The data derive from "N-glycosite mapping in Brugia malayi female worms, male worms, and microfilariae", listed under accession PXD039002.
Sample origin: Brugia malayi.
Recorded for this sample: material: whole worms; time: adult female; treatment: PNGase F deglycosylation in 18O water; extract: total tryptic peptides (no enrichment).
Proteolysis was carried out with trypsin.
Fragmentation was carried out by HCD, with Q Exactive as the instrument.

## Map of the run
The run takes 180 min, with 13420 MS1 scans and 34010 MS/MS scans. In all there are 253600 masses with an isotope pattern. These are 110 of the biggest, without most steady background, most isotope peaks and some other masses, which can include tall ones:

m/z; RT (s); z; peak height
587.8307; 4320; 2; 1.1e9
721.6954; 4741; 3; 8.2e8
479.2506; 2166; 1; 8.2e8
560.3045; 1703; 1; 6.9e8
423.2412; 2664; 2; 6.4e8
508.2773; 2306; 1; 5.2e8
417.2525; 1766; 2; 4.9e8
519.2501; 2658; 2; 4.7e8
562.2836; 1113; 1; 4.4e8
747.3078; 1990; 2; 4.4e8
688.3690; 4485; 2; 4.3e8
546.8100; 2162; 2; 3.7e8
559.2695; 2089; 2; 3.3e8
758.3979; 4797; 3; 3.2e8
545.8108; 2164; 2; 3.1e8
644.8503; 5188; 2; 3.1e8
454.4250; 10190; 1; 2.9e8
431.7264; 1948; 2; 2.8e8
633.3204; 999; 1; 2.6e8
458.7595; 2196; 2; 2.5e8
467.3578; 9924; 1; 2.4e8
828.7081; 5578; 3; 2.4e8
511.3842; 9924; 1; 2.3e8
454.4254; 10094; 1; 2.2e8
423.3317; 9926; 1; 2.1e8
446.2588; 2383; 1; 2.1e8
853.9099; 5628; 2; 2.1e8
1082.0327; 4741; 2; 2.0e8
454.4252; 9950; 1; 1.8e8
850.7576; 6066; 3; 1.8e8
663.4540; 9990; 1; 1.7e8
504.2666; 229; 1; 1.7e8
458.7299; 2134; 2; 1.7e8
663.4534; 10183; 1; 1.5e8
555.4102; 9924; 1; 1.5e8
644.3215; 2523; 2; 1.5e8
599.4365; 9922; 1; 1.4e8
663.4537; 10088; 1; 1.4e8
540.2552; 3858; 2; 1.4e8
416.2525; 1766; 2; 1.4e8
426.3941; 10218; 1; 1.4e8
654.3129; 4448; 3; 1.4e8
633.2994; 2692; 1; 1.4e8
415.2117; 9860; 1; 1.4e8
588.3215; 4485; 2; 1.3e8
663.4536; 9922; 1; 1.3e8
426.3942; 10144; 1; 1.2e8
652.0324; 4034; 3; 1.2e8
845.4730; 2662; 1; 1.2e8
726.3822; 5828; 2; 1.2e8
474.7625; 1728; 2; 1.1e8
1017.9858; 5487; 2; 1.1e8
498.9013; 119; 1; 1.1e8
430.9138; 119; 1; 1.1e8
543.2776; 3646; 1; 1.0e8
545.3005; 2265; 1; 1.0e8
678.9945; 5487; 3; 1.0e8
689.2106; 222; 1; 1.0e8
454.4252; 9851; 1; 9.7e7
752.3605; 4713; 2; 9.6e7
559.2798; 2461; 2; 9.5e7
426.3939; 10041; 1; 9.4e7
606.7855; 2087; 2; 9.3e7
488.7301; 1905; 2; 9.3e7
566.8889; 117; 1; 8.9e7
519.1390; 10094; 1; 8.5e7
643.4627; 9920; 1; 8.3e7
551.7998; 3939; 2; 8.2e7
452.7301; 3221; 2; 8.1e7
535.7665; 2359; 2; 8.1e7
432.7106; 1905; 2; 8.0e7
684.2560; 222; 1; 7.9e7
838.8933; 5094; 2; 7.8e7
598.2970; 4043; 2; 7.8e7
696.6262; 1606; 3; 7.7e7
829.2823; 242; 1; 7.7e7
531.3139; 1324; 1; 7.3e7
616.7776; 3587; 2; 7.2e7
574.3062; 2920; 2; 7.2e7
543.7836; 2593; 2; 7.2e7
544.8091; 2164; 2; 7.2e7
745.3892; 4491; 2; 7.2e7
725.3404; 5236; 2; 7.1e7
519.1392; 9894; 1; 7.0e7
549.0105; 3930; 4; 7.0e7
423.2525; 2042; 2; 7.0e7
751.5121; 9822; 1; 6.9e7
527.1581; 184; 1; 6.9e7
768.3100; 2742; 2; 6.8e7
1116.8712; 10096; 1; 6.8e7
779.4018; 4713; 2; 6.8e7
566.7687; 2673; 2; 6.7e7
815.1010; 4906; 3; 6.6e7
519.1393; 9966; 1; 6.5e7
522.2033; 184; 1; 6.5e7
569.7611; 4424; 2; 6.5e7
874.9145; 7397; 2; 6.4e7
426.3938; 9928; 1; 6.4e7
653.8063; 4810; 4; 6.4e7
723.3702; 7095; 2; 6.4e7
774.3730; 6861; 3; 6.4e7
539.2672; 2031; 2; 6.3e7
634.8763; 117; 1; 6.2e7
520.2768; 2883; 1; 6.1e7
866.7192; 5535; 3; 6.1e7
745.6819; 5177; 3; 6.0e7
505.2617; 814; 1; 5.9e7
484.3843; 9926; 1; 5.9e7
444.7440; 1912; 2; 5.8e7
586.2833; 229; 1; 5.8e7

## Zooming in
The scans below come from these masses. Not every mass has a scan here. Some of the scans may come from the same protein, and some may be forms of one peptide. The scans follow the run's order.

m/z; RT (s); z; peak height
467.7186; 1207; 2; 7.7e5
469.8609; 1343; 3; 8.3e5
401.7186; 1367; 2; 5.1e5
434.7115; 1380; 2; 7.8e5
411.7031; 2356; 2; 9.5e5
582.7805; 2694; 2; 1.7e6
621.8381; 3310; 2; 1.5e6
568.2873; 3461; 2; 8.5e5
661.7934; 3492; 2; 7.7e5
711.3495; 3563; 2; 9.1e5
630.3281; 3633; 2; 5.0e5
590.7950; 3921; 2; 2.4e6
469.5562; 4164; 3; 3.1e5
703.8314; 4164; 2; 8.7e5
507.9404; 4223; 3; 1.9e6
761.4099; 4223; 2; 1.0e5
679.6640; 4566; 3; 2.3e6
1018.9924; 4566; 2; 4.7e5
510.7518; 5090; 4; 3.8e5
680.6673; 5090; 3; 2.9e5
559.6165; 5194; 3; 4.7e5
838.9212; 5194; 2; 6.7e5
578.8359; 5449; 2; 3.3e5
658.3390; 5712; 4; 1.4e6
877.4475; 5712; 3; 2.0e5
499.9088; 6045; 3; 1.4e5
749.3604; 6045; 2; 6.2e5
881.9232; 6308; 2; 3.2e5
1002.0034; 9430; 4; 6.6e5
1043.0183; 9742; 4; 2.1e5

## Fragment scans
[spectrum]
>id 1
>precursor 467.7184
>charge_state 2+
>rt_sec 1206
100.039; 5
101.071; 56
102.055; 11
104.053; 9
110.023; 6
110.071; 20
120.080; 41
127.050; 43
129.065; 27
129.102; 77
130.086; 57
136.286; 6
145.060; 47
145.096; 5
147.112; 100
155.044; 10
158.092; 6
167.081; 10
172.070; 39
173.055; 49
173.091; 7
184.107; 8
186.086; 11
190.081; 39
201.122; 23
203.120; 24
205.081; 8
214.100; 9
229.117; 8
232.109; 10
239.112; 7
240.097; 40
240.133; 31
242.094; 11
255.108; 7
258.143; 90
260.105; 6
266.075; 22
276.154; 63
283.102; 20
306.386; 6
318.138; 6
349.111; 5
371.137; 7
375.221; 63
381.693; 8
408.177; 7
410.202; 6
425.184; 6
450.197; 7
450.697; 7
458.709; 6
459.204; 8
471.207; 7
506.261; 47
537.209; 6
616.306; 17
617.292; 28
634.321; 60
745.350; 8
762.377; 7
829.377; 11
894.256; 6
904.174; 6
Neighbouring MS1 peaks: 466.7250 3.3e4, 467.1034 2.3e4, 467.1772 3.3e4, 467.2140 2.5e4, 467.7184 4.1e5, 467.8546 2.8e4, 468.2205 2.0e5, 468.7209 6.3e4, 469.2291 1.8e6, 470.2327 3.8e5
Rank 1: DGQQMVEK (prob. 99%)
Explained peaks:
Imm-Q: 101.071
Imm-E: 102.055
Imm-M: 104.053
y1-H2O+: 129.102
y1-NH3+: 130.086
a2+: 145.060
y1+: 147.112
b2-H2O+: 155.044
int. GQ-CO: 158.092
b2+: 173.055
int. GQ: 186.086
int. VE-CO: 201.122
int. VE: 229.117
int. QM-CO: 232.109
y2-H2O+: 258.143
int. QM: 260.105
y2+: 276.154
b3-H2O+: 283.102
y3+: 375.221
y6++: 381.693
y7++: 410.202
parent-H2O++: 458.709
parent-NH3++: 459.204
y4+: 506.261
y5-H2O+: 616.306
y5-NH3+: 617.292
y5+: 634.321
y6-NH3+: 745.350
y6+: 762.377

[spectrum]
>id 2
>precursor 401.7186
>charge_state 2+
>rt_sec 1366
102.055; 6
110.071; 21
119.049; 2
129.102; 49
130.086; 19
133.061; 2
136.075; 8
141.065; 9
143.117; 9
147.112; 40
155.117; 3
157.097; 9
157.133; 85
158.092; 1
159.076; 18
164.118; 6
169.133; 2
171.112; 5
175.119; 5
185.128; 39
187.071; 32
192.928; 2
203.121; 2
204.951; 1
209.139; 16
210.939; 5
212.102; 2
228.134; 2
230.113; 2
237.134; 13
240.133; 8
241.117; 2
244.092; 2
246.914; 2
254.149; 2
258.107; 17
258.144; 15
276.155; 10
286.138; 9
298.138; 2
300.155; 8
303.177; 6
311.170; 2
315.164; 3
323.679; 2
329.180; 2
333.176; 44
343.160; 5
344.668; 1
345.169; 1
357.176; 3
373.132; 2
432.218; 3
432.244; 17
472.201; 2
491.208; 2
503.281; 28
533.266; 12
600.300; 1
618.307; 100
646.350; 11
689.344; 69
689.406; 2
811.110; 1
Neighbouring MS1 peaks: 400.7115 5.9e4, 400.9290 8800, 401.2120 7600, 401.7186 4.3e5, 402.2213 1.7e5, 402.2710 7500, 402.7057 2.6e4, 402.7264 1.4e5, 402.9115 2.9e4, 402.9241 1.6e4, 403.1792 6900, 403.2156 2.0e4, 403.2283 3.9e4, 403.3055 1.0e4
Rank 1: LADAVGEK (prob. 99%)
Explained peaks:
Imm-E: 102.055
y1-H2O+: 129.102
y1-NH3+: 130.086
int. AV-CO: 143.117
y1+: 147.112
int. VG: 157.097
a2+: 157.133
int. AD-CO: 159.076
int. AV: 171.112
b2+: 185.128
int. AD: 187.071
int. AVG: 228.134
int. ADA: 258.107
y2-H2O+: 258.144
y2+: 276.155
int. DAV: 286.138
b3+: 300.155
y3-H2O+: 315.164
y3+: 333.176
int. DAVG: 343.160
int. ADAV: 357.176
y4+: 432.244
y5+: 503.281
y6-H2O+: 600.300
y6+: 618.307
y7+: 689.344

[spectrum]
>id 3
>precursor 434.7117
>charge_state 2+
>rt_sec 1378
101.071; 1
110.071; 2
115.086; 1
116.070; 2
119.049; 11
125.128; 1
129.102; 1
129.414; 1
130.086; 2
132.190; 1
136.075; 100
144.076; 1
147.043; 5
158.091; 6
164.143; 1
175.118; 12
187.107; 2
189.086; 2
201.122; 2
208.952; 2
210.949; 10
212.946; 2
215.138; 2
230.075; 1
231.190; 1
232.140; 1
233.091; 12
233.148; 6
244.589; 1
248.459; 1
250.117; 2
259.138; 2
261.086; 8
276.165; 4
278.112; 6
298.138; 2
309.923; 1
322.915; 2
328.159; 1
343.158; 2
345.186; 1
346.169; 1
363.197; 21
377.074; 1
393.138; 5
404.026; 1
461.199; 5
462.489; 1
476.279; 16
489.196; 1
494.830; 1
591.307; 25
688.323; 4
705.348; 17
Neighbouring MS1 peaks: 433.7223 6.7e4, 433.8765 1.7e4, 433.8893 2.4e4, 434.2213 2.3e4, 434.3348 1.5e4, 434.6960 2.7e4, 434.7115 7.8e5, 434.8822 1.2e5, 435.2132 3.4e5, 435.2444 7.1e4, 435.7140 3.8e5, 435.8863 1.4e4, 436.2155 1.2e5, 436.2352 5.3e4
Rank 1: YNDLSTR (prob. 99%)
Explained peaks:
Imm-Y: 136.075
y1-NH3+: 158.091
y1+: 175.118
int. ST: 189.086
int. LS: 201.122
int. ND: 230.075
a2+: 250.117
y2-NH3+: 259.138
b2-NH3+: 261.086
y2+: 276.165
b2+: 278.112
int. NDL: 343.158
y3-H2O+: 345.186
y3-NH3+: 346.169
y3+: 363.197
b3+: 393.138
y4+: 476.279
b4-NH3+: 489.196
y5+: 591.307
y6-NH3+: 688.323
y6+: 705.348

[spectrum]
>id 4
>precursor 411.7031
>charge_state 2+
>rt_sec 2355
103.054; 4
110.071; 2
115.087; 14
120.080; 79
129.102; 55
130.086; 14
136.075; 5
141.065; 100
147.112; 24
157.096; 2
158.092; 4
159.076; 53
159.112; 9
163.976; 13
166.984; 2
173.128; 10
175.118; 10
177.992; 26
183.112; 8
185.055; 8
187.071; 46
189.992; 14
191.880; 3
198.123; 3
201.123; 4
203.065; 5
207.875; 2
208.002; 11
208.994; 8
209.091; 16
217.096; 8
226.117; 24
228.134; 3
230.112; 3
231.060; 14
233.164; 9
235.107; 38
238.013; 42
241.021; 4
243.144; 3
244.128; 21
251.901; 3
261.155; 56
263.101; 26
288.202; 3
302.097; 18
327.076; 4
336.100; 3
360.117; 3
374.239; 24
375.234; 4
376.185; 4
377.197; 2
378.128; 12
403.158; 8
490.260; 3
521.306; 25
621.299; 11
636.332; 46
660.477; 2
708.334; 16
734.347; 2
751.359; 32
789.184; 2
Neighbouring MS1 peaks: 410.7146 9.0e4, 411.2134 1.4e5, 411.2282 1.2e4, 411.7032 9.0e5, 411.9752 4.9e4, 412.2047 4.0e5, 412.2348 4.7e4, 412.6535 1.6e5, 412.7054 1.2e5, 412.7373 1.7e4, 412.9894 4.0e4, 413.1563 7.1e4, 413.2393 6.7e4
Rank 1: ADDFLNK (prob. 99%)
Explained peaks:
Imm-F: 120.080
y1-H2O+: 129.102
y1-NH3+: 130.086
y1+: 147.112
a2+: 159.076
b2+: 187.071
int. DD-CO: 203.065
int. LN: 228.134
int. DD: 231.060
int. DF-CO: 235.107
y2-H2O+: 243.144
y2-NH3+: 244.128
y2+: 261.155
int. DF: 263.101
b3+: 302.097
y3+: 374.239
y6++: 376.185
int. DDF: 378.128
y4+: 521.306
y5+: 636.332
y6+: 751.359

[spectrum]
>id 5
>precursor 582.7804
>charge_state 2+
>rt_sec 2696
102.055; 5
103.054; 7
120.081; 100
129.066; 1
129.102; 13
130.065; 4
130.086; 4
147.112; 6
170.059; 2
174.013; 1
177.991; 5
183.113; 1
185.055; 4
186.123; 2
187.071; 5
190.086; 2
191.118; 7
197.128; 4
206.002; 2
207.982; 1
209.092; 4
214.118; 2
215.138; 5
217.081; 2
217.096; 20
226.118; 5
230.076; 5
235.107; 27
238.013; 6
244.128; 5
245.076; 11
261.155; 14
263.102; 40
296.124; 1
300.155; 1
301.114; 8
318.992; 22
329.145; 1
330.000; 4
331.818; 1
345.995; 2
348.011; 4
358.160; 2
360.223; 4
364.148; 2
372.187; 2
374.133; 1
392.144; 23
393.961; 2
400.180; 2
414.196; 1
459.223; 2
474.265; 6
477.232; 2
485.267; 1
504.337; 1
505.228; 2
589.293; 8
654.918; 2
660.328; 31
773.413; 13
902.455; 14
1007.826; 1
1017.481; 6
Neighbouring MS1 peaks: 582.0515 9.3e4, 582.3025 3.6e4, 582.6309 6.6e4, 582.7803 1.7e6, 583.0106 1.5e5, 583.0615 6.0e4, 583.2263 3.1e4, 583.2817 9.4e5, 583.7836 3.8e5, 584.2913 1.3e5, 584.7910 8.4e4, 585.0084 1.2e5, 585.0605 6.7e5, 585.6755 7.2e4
Rank 1: FDEIADNVNK (prob. 99%)
Explained peaks:
Imm-E: 102.055
Imm-F: 120.081
y1-H2O+: 129.102
y1-NH3+: 130.086
y1+: 147.112
int. NV-CO: 186.123
int. AD: 187.071
int. NV: 214.118
int. DE-CO: 217.081
int. DN: 230.076
a2+: 235.107
y2-NH3+: 244.128
int. DE: 245.076
y2+: 261.155
b2+: 263.102
int. IAD: 300.155
int. ADN: 301.114
int. DNV: 329.145
int. DEI: 358.160
y3+: 360.223
a3+: 364.148
b3-H2O+: 374.133
b3+: 392.144
int. ADNV: 400.180
int. IADN: 414.196
y4+: 474.265
a4+: 477.232
b4+: 505.228
y5+: 589.293
y6+: 660.328
y7+: 773.413
y8+: 902.455
y9+: 1017.481

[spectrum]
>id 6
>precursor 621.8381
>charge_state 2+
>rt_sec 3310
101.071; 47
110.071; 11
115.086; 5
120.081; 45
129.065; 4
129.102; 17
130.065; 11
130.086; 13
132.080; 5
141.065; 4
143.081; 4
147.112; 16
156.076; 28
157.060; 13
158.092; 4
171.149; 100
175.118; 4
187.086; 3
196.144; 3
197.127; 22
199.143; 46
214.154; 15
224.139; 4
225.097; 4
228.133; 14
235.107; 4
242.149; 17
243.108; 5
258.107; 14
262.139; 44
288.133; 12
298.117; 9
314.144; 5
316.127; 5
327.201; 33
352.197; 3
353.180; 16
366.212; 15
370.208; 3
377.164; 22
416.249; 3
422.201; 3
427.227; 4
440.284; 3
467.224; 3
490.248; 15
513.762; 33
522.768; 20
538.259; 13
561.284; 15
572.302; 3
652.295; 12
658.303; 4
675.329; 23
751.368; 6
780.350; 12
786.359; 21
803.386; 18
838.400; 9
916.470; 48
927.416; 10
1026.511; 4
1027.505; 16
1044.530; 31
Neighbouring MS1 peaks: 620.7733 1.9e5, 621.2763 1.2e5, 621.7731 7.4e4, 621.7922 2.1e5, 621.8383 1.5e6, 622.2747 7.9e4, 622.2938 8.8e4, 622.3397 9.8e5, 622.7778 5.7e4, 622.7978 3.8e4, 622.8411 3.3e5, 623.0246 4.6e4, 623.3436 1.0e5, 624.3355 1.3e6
Rank 1: VVQLQNALDDK (prob. 99%)
Explained peaks:
Imm-Q: 101.071
y1-H2O+: 129.102
y1-NH3+: 130.086
y1+: 147.112
a2+: 171.149
b2+: 199.143
int. QL-CO: 214.154
int. VQ: 228.133
int. QL: 242.149
int. QN: 243.108
y2+: 262.139
int. QNA: 314.144
b3+: 327.201
int. QLQ: 370.208
y3+: 377.164
int. LQNA: 427.227
b4+: 440.284
y4+: 490.248
y9-H2O++: 513.762
y9++: 522.768
y5+: 561.284
y10++: 572.302
y6-NH3+: 658.303
y6+: 675.329
y7-NH3+: 786.359
y7+: 803.386
y8+: 916.470
y9-H2O+: 1026.511
y9-NH3+: 1027.505
y9+: 1044.530

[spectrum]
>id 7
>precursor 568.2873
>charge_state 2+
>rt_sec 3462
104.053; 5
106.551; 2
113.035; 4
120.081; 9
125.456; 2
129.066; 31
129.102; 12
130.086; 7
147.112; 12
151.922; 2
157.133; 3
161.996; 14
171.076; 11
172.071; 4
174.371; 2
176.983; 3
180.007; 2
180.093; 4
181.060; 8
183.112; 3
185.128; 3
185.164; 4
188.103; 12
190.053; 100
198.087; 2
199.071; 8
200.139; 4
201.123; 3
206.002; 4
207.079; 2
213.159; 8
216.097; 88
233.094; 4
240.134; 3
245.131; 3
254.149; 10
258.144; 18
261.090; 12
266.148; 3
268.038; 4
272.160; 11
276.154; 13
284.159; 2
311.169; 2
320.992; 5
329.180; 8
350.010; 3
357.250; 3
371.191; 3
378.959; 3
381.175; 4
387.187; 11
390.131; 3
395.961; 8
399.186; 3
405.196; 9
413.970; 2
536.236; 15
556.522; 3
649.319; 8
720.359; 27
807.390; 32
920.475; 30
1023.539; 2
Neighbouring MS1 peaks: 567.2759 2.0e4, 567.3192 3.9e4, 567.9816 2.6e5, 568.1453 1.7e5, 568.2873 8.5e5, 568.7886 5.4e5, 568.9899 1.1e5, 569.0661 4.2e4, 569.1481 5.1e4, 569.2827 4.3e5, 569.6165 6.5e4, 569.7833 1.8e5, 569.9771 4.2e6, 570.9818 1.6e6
Rank 1: TNLSAIMEEK (prob. 99%)
Explained peaks:
Imm-M: 104.053
y1-H2O+: 129.102
y1-NH3+: 130.086
y1+: 147.112
int. AI-CO: 157.133
int. LS-H2O: 183.112
int. AI: 185.128
a2+: 188.103
b2-H2O+: 198.087
b2-NH3+: 199.071
int. LS: 201.123
b2+: 216.097
int. ME-CO: 233.094
int. IM: 245.131
int. LSA-H2O: 254.149
y2-H2O+: 258.144
int. ME: 261.090
int. LSA: 272.160
y2+: 276.154
b3-H2O+: 311.169
b3+: 329.180
y3-H2O+: 387.187
int. MEE: 390.131
b4-NH3+: 399.186
y3+: 405.196
y4+: 536.236
y5+: 649.319
y6+: 720.359
y7+: 807.390
y8+: 920.475

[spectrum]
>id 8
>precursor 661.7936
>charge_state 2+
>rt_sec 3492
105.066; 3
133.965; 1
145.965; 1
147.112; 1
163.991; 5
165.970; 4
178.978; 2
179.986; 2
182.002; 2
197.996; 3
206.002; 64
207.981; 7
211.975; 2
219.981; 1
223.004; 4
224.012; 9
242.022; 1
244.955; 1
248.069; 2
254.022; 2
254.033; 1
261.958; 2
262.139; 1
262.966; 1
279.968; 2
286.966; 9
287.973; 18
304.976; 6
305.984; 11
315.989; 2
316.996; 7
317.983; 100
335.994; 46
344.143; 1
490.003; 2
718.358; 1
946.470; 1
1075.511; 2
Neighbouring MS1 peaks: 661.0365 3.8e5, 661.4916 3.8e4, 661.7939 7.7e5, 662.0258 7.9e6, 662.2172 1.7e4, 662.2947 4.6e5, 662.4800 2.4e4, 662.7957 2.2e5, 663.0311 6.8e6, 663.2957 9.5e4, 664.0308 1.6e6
Rank 1: SC(cam)EEVIDDLDK (prob. 90%)
Explained peaks:
y1+: 147.112
b2+: 248.069
y2+: 262.139
y6+: 718.358
y8+: 946.470
y9+: 1075.511

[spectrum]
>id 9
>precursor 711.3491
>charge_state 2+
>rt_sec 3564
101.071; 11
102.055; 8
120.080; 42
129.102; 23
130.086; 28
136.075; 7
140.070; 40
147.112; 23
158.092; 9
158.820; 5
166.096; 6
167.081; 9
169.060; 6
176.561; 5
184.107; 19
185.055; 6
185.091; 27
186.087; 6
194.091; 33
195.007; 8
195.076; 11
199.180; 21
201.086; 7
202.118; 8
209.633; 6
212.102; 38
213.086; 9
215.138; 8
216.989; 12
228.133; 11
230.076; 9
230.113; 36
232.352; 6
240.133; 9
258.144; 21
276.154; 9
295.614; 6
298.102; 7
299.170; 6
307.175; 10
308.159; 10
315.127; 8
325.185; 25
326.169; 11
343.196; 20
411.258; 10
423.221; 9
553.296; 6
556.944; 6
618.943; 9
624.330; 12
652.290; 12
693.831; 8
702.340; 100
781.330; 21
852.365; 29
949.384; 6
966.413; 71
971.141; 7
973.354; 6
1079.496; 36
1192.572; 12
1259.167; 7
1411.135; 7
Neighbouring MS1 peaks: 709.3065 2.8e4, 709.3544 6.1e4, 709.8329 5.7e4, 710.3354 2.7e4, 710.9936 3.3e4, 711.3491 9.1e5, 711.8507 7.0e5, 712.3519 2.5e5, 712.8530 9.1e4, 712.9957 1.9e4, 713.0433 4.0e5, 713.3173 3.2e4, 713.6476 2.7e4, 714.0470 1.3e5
Rank 1: QTLINAENDFEK (prob. 99%)
Explained peaks:
a1+: 101.071
Imm-E: 102.055
Imm-F: 120.080
y1-H2O+: 129.102
y1-NH3+: 130.086
y1+: 147.112
int. NA-CO: 158.092
int. NA: 186.087
int. AE: 201.086
a2+: 202.118
b2-H2O+: 212.102
b2-NH3+: 213.086
int. TL: 215.138
int. IN: 228.133
int. ND: 230.076
b2+: 230.113
y2-H2O+: 258.144
y2+: 276.154
int. INA: 299.170
int. NAE: 315.127
b3-H2O+: 325.185
b3-NH3+: 326.169
b3+: 343.196
y3+: 423.221
b5-NH3+: 553.296
b6-NH3+: 624.330
y5+: 652.290
parent-H2O++: 702.340
y6+: 781.330
y7+: 852.365
y8-NH3+: 949.384
y8+: 966.413
y9+: 1079.496
y10+: 1192.572

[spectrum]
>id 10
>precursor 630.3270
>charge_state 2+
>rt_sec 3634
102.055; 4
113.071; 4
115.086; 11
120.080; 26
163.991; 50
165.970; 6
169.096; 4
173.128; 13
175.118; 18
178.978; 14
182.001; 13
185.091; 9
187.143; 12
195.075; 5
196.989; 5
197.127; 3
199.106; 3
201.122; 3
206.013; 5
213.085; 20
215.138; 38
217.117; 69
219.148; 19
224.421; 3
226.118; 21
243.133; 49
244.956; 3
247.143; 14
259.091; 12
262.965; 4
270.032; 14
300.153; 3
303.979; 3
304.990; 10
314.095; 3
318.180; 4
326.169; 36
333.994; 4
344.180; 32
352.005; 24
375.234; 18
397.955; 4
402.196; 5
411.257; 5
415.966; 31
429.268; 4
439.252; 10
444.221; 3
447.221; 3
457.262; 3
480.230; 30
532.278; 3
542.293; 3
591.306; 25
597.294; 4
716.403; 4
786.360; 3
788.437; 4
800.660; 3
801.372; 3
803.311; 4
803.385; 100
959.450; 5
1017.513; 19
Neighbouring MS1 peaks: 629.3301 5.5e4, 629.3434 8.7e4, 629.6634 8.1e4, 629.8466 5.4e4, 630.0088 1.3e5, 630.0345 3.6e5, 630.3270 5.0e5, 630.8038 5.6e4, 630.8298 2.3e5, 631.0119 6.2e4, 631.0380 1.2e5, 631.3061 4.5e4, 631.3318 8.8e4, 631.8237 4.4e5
Rank 1: LETIPDTDSLR (prob. 99%)
Explained peaks:
Imm-E: 102.055
int. SL-CO: 173.128
y1+: 175.118
int. PD-CO: 185.091
int. SL: 201.122
int. PD: 213.085
a2+: 215.138
b2+: 243.133
b3-H2O+: 326.169
b3+: 344.180
y3+: 375.234
y7++: 402.196
a4+: 429.268
b4-H2O+: 439.252
b4+: 457.262
y5+: 591.306
y7-NH3+: 786.360
y7+: 803.385
y9+: 1017.513

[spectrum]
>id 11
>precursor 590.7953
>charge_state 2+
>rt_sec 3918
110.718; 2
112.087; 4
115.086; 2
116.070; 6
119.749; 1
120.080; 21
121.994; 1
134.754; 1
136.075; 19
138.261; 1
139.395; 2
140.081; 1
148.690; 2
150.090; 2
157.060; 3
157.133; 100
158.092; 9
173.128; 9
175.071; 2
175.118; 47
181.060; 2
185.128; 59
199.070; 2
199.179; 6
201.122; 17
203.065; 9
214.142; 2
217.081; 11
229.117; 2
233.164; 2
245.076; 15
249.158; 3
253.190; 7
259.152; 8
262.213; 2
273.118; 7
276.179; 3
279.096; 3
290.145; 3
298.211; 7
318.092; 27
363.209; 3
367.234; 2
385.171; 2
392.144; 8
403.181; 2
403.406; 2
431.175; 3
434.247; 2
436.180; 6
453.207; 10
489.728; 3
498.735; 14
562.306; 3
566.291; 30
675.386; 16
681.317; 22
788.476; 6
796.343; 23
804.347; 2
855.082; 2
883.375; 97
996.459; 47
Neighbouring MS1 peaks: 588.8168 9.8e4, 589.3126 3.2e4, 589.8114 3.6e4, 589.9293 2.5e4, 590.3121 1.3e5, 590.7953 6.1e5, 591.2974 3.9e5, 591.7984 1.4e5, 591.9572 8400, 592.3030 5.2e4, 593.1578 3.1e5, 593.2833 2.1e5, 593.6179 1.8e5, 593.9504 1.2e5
Rank 1: ALISDDLYDR (prob. 99%)
Explained peaks:
Imm-R-NH3: 112.087
Imm-Y: 136.075
a2+: 157.133
y1-NH3+: 158.092
int. IS-CO: 173.128
int. SD-CO: 175.071
y1+: 175.118
b2+: 185.128
int. IS: 201.122
int. SD: 203.065
int. DL: 229.117
y2-NH3+: 273.118
int. YD: 279.096
y2+: 290.145
b3+: 298.211
int. SDD: 318.092
b4-H2O+: 367.234
int. ISDD: 431.175
y3-NH3+: 436.180
y3+: 453.207
y8-H2O++: 489.728
y8++: 498.735
y4+: 566.291
y5+: 681.317
y6+: 796.343
y7+: 883.375
y8+: 996.459

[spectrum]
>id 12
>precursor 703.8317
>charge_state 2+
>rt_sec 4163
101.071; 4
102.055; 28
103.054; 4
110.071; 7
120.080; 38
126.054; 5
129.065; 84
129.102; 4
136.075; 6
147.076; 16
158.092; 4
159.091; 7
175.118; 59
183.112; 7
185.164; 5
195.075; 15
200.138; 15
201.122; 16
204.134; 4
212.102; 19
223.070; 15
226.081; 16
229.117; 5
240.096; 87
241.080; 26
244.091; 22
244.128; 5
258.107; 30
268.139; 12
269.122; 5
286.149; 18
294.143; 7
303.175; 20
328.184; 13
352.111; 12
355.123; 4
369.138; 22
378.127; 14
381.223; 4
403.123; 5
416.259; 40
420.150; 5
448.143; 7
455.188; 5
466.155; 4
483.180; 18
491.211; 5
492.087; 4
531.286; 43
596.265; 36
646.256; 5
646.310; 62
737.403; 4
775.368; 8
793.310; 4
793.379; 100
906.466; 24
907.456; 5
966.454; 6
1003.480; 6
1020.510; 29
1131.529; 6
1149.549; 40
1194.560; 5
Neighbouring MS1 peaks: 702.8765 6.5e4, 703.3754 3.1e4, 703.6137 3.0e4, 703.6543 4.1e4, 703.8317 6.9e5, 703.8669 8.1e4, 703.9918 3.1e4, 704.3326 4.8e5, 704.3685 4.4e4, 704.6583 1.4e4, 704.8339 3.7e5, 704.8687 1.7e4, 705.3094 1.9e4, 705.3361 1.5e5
Rank 1: EQENLFDDIQR (prob. 99%)
Explained peaks:
Imm-Q: 101.071
a1+: 102.055
Imm-F: 120.080
y1-NH3+: 158.092
y1+: 175.118
int. DI-CO: 201.122
int. EN-H2O: 226.081
int. DI: 229.117
b2-H2O+: 240.096
b2-NH3+: 241.080
int. EN: 244.091
b2+: 258.107
y2-NH3+: 286.149
y2+: 303.175
b3-H2O+: 369.138
int. FDD: 378.127
y3+: 416.259
b4-H2O+: 483.180
int. LFDD: 491.211
y4+: 531.286
b5-H2O+: 596.265
y5+: 646.310
y6-H2O+: 775.368
y6+: 793.379
y7+: 906.466
y8-NH3+: 1003.480
y8+: 1020.510
y9-H2O+: 1131.529
y9+: 1149.549

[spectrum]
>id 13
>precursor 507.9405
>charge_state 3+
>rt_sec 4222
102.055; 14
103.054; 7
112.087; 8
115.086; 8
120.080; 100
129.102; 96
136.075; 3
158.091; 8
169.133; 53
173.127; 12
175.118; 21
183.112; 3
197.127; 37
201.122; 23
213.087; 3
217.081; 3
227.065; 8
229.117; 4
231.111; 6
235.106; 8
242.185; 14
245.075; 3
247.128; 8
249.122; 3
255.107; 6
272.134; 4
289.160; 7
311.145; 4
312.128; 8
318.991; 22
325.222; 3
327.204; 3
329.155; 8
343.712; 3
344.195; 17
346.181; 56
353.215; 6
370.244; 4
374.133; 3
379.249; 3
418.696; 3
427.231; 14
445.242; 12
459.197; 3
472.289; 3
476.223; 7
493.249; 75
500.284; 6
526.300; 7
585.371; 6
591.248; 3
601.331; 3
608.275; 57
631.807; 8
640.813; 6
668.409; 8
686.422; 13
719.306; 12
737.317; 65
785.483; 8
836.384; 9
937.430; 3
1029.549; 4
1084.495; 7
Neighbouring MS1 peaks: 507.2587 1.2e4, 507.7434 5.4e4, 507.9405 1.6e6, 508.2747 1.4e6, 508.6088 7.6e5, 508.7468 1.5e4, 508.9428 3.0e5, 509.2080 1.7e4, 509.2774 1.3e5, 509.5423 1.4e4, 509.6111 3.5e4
Rank 1: LKPVFTVEDFGNR (prob. 98%)
Explained peaks:
Imm-E: 102.055
Imm-R-NH3: 112.087
Imm-F: 120.080
y1-NH3+: 158.091
int. PV-CO: 169.133
int. TV-CO: 173.127
y1+: 175.118
int. TV-H2O: 183.112
int. PV: 197.127
int. TV: 201.122
int. ED-CO: 217.081
int. ED-H2O: 227.065
int. VE: 229.117
int. FT-H2O: 231.111
b2+: 242.185
int. ED: 245.075
y4++: 247.128
int. FT: 249.122
y2-NH3+: 272.134
y2+: 289.160
int. KPV: 325.222
y3-NH3+: 329.155
b6++: 343.712
int. PVF: 344.195
y3+: 346.181
y7++: 418.696
int. PVFT: 445.242
int. KPVF: 472.289
y4-NH3+: 476.223
y4+: 493.249
b5+: 585.371
y5-NH3+: 591.248
y5+: 608.275
y11-H2O++: 631.807
y11++: 640.813
b6-H2O+: 668.409
b6+: 686.422
y6-H2O+: 719.306
y6+: 737.317
b7+: 785.483
y7+: 836.384
y8+: 937.430
b9+: 1029.549
y9+: 1084.495

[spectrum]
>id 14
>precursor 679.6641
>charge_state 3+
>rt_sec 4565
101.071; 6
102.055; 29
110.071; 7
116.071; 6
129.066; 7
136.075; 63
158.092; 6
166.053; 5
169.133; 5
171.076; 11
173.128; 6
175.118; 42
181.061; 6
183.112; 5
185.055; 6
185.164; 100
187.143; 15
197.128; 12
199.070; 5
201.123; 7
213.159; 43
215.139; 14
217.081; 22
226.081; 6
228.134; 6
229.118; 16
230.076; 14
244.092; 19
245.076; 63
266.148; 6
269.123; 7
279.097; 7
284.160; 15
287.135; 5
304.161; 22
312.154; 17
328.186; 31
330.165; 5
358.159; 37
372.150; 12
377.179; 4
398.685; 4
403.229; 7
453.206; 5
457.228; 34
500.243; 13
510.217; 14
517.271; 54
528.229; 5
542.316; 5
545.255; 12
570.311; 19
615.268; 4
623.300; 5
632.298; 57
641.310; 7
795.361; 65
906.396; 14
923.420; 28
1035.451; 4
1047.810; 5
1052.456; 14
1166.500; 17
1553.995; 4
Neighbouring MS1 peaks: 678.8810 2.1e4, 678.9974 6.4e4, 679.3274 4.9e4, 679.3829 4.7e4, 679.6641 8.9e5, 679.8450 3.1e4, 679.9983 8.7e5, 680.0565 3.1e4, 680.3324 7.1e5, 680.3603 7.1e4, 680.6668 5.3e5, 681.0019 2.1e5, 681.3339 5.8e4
Rank 1: VIDEISTLNEQYDNVER (prob. 99%)
Explained peaks:
Imm-Q: 101.071
Imm-E: 102.055
Imm-Y: 136.075
y1-NH3+: 158.092
int. IS-CO: 173.128
y1+: 175.118
int. IS-H2O: 183.112
a2+: 185.164
int. TL-CO: 187.143
int. TL-H2O: 197.128
int. IS: 201.123
b2+: 213.159
int. TL: 215.139
int. DE-CO: 217.081
int. NE-H2O: 226.081
int. LN: 228.134
int. ID: 229.118
int. DN: 230.076
int. NE: 244.092
int. DE: 245.076
int. YD: 279.097
y2-NH3+: 287.135
y2+: 304.161
int. EIS-H2O: 312.154
b3+: 328.186
int. EIS: 330.165
int. IDE: 358.159
int. NEQ: 372.150
y3+: 403.229
y7-H2O++: 453.206
b4+: 457.228
y4-NH3+: 500.243
y4+: 517.271
a5+: 542.316
b5+: 570.311
y5-NH3+: 615.268
y5+: 632.298
y6+: 795.361
y7-NH3+: 906.396
y7+: 923.420
y8+: 1052.456
y9+: 1166.500

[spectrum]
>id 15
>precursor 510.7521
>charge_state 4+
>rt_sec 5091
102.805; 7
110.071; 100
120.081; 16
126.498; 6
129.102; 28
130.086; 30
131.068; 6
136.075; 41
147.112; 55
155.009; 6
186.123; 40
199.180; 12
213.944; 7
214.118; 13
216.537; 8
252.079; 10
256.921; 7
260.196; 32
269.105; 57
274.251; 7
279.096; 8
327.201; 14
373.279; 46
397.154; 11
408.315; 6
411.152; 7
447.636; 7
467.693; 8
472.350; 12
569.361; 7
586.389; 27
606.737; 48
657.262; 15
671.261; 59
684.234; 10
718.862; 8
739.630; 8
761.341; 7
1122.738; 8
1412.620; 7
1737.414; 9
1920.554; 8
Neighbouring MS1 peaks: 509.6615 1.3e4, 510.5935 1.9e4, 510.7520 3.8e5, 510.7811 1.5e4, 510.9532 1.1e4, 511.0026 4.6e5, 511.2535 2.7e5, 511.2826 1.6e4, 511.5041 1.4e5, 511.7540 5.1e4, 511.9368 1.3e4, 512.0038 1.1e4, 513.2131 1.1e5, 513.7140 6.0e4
Rank 1: MHEDGNHLYDELNVLIK (prob. 99%)
Explained peaks:
Imm-H: 110.071
y1-H2O+: 129.102
y1-NH3+: 130.086
Imm-Y: 136.075
y1+: 147.112
int. NV-CO: 186.123
int. NV: 214.118
y2+: 260.196
b2+: 269.105
int. YD: 279.096
int. LNV: 327.201
y3+: 373.279
b7++: 411.152
b8++: 467.693
y4+: 472.350
y5-NH3+: 569.361
y5+: 586.389
b10++: 606.737
b11++: 671.261
b6+: 684.234

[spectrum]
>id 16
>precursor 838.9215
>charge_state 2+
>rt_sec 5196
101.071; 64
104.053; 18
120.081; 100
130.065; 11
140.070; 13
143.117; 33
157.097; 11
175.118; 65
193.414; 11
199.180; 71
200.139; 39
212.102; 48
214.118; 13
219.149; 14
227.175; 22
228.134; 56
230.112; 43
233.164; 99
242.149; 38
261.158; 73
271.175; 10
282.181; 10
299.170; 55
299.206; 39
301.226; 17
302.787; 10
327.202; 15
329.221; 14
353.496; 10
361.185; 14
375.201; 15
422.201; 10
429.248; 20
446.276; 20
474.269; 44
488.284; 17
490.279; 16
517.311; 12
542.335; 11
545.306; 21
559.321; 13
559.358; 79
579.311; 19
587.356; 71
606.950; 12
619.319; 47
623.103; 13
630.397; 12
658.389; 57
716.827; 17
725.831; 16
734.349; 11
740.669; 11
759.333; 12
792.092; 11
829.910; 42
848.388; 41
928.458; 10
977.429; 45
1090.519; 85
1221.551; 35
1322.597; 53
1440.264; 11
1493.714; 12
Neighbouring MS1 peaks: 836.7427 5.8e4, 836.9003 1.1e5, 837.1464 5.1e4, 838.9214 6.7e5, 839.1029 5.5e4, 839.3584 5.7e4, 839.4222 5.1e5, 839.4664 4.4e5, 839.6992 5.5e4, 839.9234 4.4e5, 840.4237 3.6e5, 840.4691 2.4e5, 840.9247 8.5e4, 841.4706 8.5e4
Rank 1: LLQTMLENDEMAIR (prob. 99%)
Explained peaks:
Imm-Q: 101.071
Imm-M: 104.053
y1+: 175.118
a2+: 199.180
b2+: 227.175
y2-NH3+: 271.175
y4+: 490.279
y5+: 619.319
y12-H2O++: 716.827
y12++: 725.831
y6+: 734.349
parent-H2O++: 829.910
y7+: 848.388
y8+: 977.429
y9+: 1090.519
y10+: 1221.551
y11+: 1322.597

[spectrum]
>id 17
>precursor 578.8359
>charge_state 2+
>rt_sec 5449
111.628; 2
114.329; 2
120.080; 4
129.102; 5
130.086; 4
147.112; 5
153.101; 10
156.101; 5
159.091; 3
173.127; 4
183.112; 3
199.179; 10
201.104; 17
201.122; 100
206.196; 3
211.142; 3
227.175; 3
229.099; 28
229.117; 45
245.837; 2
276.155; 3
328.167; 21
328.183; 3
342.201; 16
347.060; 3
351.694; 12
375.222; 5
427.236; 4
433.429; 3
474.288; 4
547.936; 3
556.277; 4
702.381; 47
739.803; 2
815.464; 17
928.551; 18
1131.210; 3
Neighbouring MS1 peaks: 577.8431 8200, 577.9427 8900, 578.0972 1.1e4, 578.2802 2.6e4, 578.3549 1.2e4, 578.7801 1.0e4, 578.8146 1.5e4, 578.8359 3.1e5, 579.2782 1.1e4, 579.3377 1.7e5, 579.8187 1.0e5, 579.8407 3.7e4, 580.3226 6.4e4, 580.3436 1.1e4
Rank 1: DIILPMVVEK (prob. 99%)
Explained peaks:
y1-H2O+: 129.102
y1-NH3+: 130.086
y1+: 147.112
int. II-CO: 199.179
int. PM-CO: 201.104
a2+: 201.122
int. LP: 211.142
int. II: 227.175
int. PM: 229.099
b2+: 229.117
y2+: 276.155
int. PMV: 328.167
int. VVE: 328.183
b3+: 342.201
y6++: 351.694
y3+: 375.222
int. PMVV: 427.236
y4+: 474.288
int. PMVVE: 556.277
y6+: 702.381
y7+: 815.464
y8+: 928.551

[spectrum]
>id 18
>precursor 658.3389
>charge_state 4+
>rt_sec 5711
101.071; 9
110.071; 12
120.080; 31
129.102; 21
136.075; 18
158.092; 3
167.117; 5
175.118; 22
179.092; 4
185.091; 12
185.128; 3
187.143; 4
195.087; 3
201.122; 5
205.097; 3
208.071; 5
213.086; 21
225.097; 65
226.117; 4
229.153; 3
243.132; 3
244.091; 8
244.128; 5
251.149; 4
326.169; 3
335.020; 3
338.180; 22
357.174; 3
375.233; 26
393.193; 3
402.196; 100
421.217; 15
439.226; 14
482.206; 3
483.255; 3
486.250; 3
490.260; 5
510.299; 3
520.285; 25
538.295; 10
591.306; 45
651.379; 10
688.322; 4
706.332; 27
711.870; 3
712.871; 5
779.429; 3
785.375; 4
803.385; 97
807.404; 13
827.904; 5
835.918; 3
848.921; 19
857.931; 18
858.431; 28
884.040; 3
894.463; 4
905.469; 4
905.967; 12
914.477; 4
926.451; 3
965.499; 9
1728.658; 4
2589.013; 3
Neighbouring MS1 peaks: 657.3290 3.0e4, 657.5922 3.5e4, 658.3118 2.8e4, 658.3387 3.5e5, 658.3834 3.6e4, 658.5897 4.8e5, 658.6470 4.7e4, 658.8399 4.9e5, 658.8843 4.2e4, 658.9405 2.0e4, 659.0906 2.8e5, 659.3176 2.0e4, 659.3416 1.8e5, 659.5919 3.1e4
Compared with scan 10, this peptide measures about 1370.69 Da heavier. Recurring here: that scan's y1+, y3+, y5+, y7+ and y7++.
Rank 1: SHLTVLQDAYDKLETIPDTDSLR (prob. 99%)
Explained peaks:
Imm-Q: 101.071
Imm-H: 110.071
Imm-Y: 136.075
y1-NH3+: 158.092
y1+: 175.118
int. PD-CO: 185.091
int. TV: 201.122
int. PD: 213.086
b2+: 225.097
int. LE: 243.132
int. QD: 244.091
int. DK: 244.128
int. HL: 251.149
int. IPD: 326.169
b3+: 338.180
int. LQD: 357.174
y3+: 375.233
y7-H2O++: 393.193
y7++: 402.196
b4-H2O+: 421.217
b4+: 439.226
b9++: 483.255
int. DKLE: 486.250
y4+: 490.260
a5+: 510.299
b5-H2O+: 520.285
b5+: 538.295
y5+: 591.306
b6+: 651.379
y6-H2O+: 688.322
y6+: 706.332
b7+: 779.429
y7-H2O+: 785.375
y7+: 803.385
b14++: 807.404
b15-H2O++: 848.921
b15++: 857.931
b15++ 13C: 858.431
b8+: 894.463
b16-H2O++: 905.469
b16-NH3++: 905.967
b16++: 914.477
y16++: 926.451
b9+: 965.499

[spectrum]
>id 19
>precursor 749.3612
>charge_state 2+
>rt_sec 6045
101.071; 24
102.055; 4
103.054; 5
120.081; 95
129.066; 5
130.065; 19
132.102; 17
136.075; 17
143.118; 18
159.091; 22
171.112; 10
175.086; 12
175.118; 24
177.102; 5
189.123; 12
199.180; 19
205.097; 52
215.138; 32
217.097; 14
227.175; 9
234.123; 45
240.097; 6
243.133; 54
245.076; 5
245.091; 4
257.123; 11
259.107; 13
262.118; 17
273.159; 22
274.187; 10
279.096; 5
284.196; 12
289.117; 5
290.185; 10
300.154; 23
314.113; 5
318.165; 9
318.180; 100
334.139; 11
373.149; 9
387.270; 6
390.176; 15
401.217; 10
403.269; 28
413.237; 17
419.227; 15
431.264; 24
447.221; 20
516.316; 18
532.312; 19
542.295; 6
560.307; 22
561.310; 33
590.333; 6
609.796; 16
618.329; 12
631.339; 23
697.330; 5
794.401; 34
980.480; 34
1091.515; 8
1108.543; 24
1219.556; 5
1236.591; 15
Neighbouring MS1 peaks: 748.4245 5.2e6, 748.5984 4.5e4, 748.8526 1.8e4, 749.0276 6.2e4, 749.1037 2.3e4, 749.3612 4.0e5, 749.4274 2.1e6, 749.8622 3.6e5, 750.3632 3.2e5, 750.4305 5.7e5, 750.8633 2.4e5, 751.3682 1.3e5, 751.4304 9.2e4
Rank 1: NFQQWYDELVR (prob. 99%)
Explained peaks:
Imm-Q: 101.071
Imm-E: 102.055
Imm-F: 120.081
Imm-Y: 136.075
Imm-W: 159.091
y1+: 175.118
a2+: 234.123
b2-NH3+: 245.091
b2+: 262.118
y2+: 274.187
b3-NH3+: 373.149
y3+: 387.270
b3+: 390.176
y4+: 516.316
y9-H2O++: 609.796
y5+: 631.339
y6+: 794.401
y7+: 980.480
y8-NH3+: 1091.515
y8+: 1108.543
y9+: 1236.591

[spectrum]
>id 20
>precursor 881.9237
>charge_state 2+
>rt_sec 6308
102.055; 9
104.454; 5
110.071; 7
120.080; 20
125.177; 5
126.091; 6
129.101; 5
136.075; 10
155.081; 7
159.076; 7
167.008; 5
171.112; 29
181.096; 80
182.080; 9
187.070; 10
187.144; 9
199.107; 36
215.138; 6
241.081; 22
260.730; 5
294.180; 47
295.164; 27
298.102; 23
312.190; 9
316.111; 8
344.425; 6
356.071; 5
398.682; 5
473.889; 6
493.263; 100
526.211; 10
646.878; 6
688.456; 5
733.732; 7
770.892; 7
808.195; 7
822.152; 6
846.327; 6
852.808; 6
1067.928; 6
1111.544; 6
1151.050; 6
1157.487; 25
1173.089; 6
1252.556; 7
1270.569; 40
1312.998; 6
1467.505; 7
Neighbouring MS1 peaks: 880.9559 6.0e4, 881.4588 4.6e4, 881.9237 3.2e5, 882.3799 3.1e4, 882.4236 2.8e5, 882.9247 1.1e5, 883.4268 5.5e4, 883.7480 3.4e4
Rank 1: EGEEVLNDAEAIPTIY (prob. 90%)
Explained peaks:
a1+: 102.055
Imm-Y: 136.075
a2+: 159.076
int. PT-CO: 171.112
int. PT-H2O: 181.096
y1+: 182.080
b2+: 187.070
int. TI-CO: 187.144
int. PT: 199.107
int. TI: 215.138
int. IPT-H2O: 294.180
y2+: 295.164
b3-H2O+: 298.102
int. IPT: 312.190
b3+: 316.111
y4+: 493.263
b5-H2O+: 526.211
b11+: 1157.487
b12-H2O+: 1252.556
b12+: 1270.569

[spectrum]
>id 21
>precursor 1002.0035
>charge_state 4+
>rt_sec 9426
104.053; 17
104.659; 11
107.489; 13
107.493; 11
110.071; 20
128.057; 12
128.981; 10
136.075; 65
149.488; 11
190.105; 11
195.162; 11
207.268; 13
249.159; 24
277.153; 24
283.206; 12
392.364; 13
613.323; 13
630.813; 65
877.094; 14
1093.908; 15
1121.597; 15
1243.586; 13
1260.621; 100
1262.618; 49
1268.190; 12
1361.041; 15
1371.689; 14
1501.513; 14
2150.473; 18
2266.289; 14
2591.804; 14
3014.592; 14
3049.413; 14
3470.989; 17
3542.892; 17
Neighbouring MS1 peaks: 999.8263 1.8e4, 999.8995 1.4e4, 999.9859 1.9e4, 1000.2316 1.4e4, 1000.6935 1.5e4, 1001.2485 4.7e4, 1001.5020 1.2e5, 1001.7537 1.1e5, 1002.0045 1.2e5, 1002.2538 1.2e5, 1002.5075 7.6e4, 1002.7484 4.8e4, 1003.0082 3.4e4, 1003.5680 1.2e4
Rank 1: YITSQDLSIAMEDIDQLHSLLNQIPTSAMENIIER picked at isotope +3 (prob. 60%)
Explained peaks:
Imm-M: 104.053
Imm-H: 110.071
Imm-Y: 136.075
a2+: 249.159
b2+: 277.153
y11++: 630.813
y11-NH3+: 1243.586
y11+: 1260.621
b24++: 1371.689

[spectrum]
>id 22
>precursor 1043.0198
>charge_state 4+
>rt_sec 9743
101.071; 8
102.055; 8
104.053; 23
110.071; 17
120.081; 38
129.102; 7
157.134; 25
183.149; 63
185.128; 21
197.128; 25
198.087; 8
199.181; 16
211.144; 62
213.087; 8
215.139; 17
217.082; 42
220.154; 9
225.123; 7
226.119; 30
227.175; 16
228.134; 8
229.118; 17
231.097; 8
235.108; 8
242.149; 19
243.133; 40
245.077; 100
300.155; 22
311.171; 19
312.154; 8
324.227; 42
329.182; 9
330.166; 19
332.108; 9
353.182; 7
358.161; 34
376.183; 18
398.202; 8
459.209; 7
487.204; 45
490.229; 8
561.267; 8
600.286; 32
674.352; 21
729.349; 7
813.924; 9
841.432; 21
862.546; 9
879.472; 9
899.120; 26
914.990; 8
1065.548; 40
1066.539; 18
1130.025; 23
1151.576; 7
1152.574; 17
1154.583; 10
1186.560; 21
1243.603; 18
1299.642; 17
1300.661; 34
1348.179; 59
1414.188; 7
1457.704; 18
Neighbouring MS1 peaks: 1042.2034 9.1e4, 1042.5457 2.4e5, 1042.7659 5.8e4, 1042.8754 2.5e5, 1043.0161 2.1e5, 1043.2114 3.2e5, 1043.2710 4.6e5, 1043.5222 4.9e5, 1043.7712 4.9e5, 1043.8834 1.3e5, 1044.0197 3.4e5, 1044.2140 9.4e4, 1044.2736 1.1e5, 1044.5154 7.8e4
Rank 1: DEIEIQLSSLQSMPILISDEITLSELEHQLC(cam)DINDK (prob. 90%)
Explained peaks:
Imm-Q: 101.071
Imm-E: 102.055
Imm-M: 104.053
Imm-H: 110.071
y1-H2O+: 129.102
a2+: 217.082
b2+: 245.077
int. QLS-H2O: 311.171
int. PIL: 324.227
int. QLS: 329.182
a3+: 330.166
int. SDE: 332.108
b3+: 358.161
y3+: 376.183
a4+: 459.209
b4+: 487.204
b5+: 600.286
b7+: 841.432
y23+++: 899.120
y19++: 1130.025
y20++: 1186.560
y22++: 1299.642
y23++: 1348.179

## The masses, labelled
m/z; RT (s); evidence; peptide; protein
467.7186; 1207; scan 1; DGQQMVEK; Nuclear anchorage defective protein ANC-1, putative (A0A4E9FIL2)
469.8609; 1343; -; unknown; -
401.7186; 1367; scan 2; LADAVGEK; Nuclear anchorage defective protein ANC-1, putative (A0A4E9FIL2)
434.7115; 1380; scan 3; YNDLSTR; Nuclear anchorage defective protein ANC-1, putative (A0A4E9FIL2)
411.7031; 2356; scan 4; ADDFLNK; Nuclear anchorage defective protein ANC-1, putative (A0A4E9FIL2)
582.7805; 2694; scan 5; FDEIADNVNK; Nuclear anchorage defective protein ANC-1, putative (A0A4E9FIL2)
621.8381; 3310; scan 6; VVQLQNALDDK; Nuclear anchorage defective protein ANC-1, putative (A0A4E9FIL2)
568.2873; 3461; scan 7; TNLSAIMEEK; Nuclear anchorage defective protein ANC-1, putative (A0A4E9FIL2)
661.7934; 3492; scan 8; SC(cam)EEVIDDLDK; Nuclear anchorage defective protein ANC-1, putative (A0A4E9FIL2)
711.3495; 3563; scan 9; QTLINAENDFEK; Nuclear anchorage defective protein ANC-1, putative (A0A4E9FIL2)
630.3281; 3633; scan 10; LETIPDTDSLR; Nuclear anchorage defective protein ANC-1, putative (A0A4E9FIL2)
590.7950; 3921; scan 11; ALISDDLYDR; Nuclear anchorage defective protein ANC-1, putative (A0A4E9FIL2)
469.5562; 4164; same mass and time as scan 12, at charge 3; EQENLFDDIQR; Nuclear anchorage defective protein ANC-1, putative (A0A4E9FIL2)
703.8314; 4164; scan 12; EQENLFDDIQR; Nuclear anchorage defective protein ANC-1, putative (A0A4E9FIL2)
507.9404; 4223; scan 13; LKPVFTVEDFGNR; Nuclear anchorage defective protein ANC-1, putative (A0A4E9FIL2)
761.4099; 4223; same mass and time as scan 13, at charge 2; LKPVFTVEDFGNR; Nuclear anchorage defective protein ANC-1, putative (A0A4E9FIL2)
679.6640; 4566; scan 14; VIDEISTLNEQYDNVER; Nuclear anchorage defective protein ANC-1, putative (A0A4E9FIL2)
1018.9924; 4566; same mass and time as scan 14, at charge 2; VIDEISTLNEQYDNVER; Nuclear anchorage defective protein ANC-1, putative (A0A4E9FIL2)
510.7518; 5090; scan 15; MHEDGNHLYDELNVLIK; Nuclear anchorage defective protein ANC-1, putative (A0A4E9FIL2)
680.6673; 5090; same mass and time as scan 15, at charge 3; MHEDGNHLYDELNVLIK; Nuclear anchorage defective protein ANC-1, putative (A0A4E9FIL2)
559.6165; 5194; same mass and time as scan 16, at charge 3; LLQTMLENDEMAIR; Nuclear anchorage defective protein ANC-1, putative (A0A4E9FIL2)
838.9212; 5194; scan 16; LLQTMLENDEMAIR; Nuclear anchorage defective protein ANC-1, putative (A0A4E9FIL2)
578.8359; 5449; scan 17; DIILPMVVEK; Nuclear anchorage defective protein ANC-1, putative (A0A4E9FIL2)
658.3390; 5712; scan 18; SHLTVLQDAYDKLETIPDTDSLR; Nuclear anchorage defective protein ANC-1, putative (A0A4E9FIL2)
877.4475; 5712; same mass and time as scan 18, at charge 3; SHLTVLQDAYDKLETIPDTDSLR; Nuclear anchorage defective protein ANC-1, putative (A0A4E9FIL2)
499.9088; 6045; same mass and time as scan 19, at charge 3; NFQQWYDELVR; Nuclear anchorage defective protein ANC-1, putative (A0A4E9FIL2)
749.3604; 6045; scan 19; NFQQWYDELVR; Nuclear anchorage defective protein ANC-1, putative (A0A4E9FIL2)
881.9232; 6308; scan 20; EGEEVLNDAEAIPTIY; Nuclear anchorage defective protein ANC-1, putative (A0A4E9FIL2)
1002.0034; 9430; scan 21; YITSQDLSIAMEDIDQLHSLLNQIPTSAMENIIER picked at isotope +3 (uncertain); Nuclear anchorage defective protein ANC-1, putative (A0A4E9FIL2), if the peptide is right
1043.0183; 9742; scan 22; DEIEIQLSSLQSMPILISDEITLSELEHQLC(cam)DINDK; Nuclear anchorage defective protein ANC-1, putative (A0A4E9FIL2)

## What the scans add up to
- Scans 1, 2, 3, 4, 5, 6, 7, 8, 9, 10, 11, 12, 13, 14, 15, 16, 17, 18, 19, 20 and 22: 21 peptides of Nuclear anchorage defective protein ANC-1, putative (Bm11366, A0A4E9FIL2). These scans cover residues 2274-2296, 2299-2315, 2327-2336, 2388-2400, 2407-2417, 2437-2448, 2461-2470, 2500-2506, 2516-2526, 2535-2541, 2675-2695, 2785-2792, 2804-2839, 2882-2889, 2917-2932, 2949-2962, 3015-3025, 3266-3275 and 8487-8503 of its 9829 residues. Scan 21 may belong here too.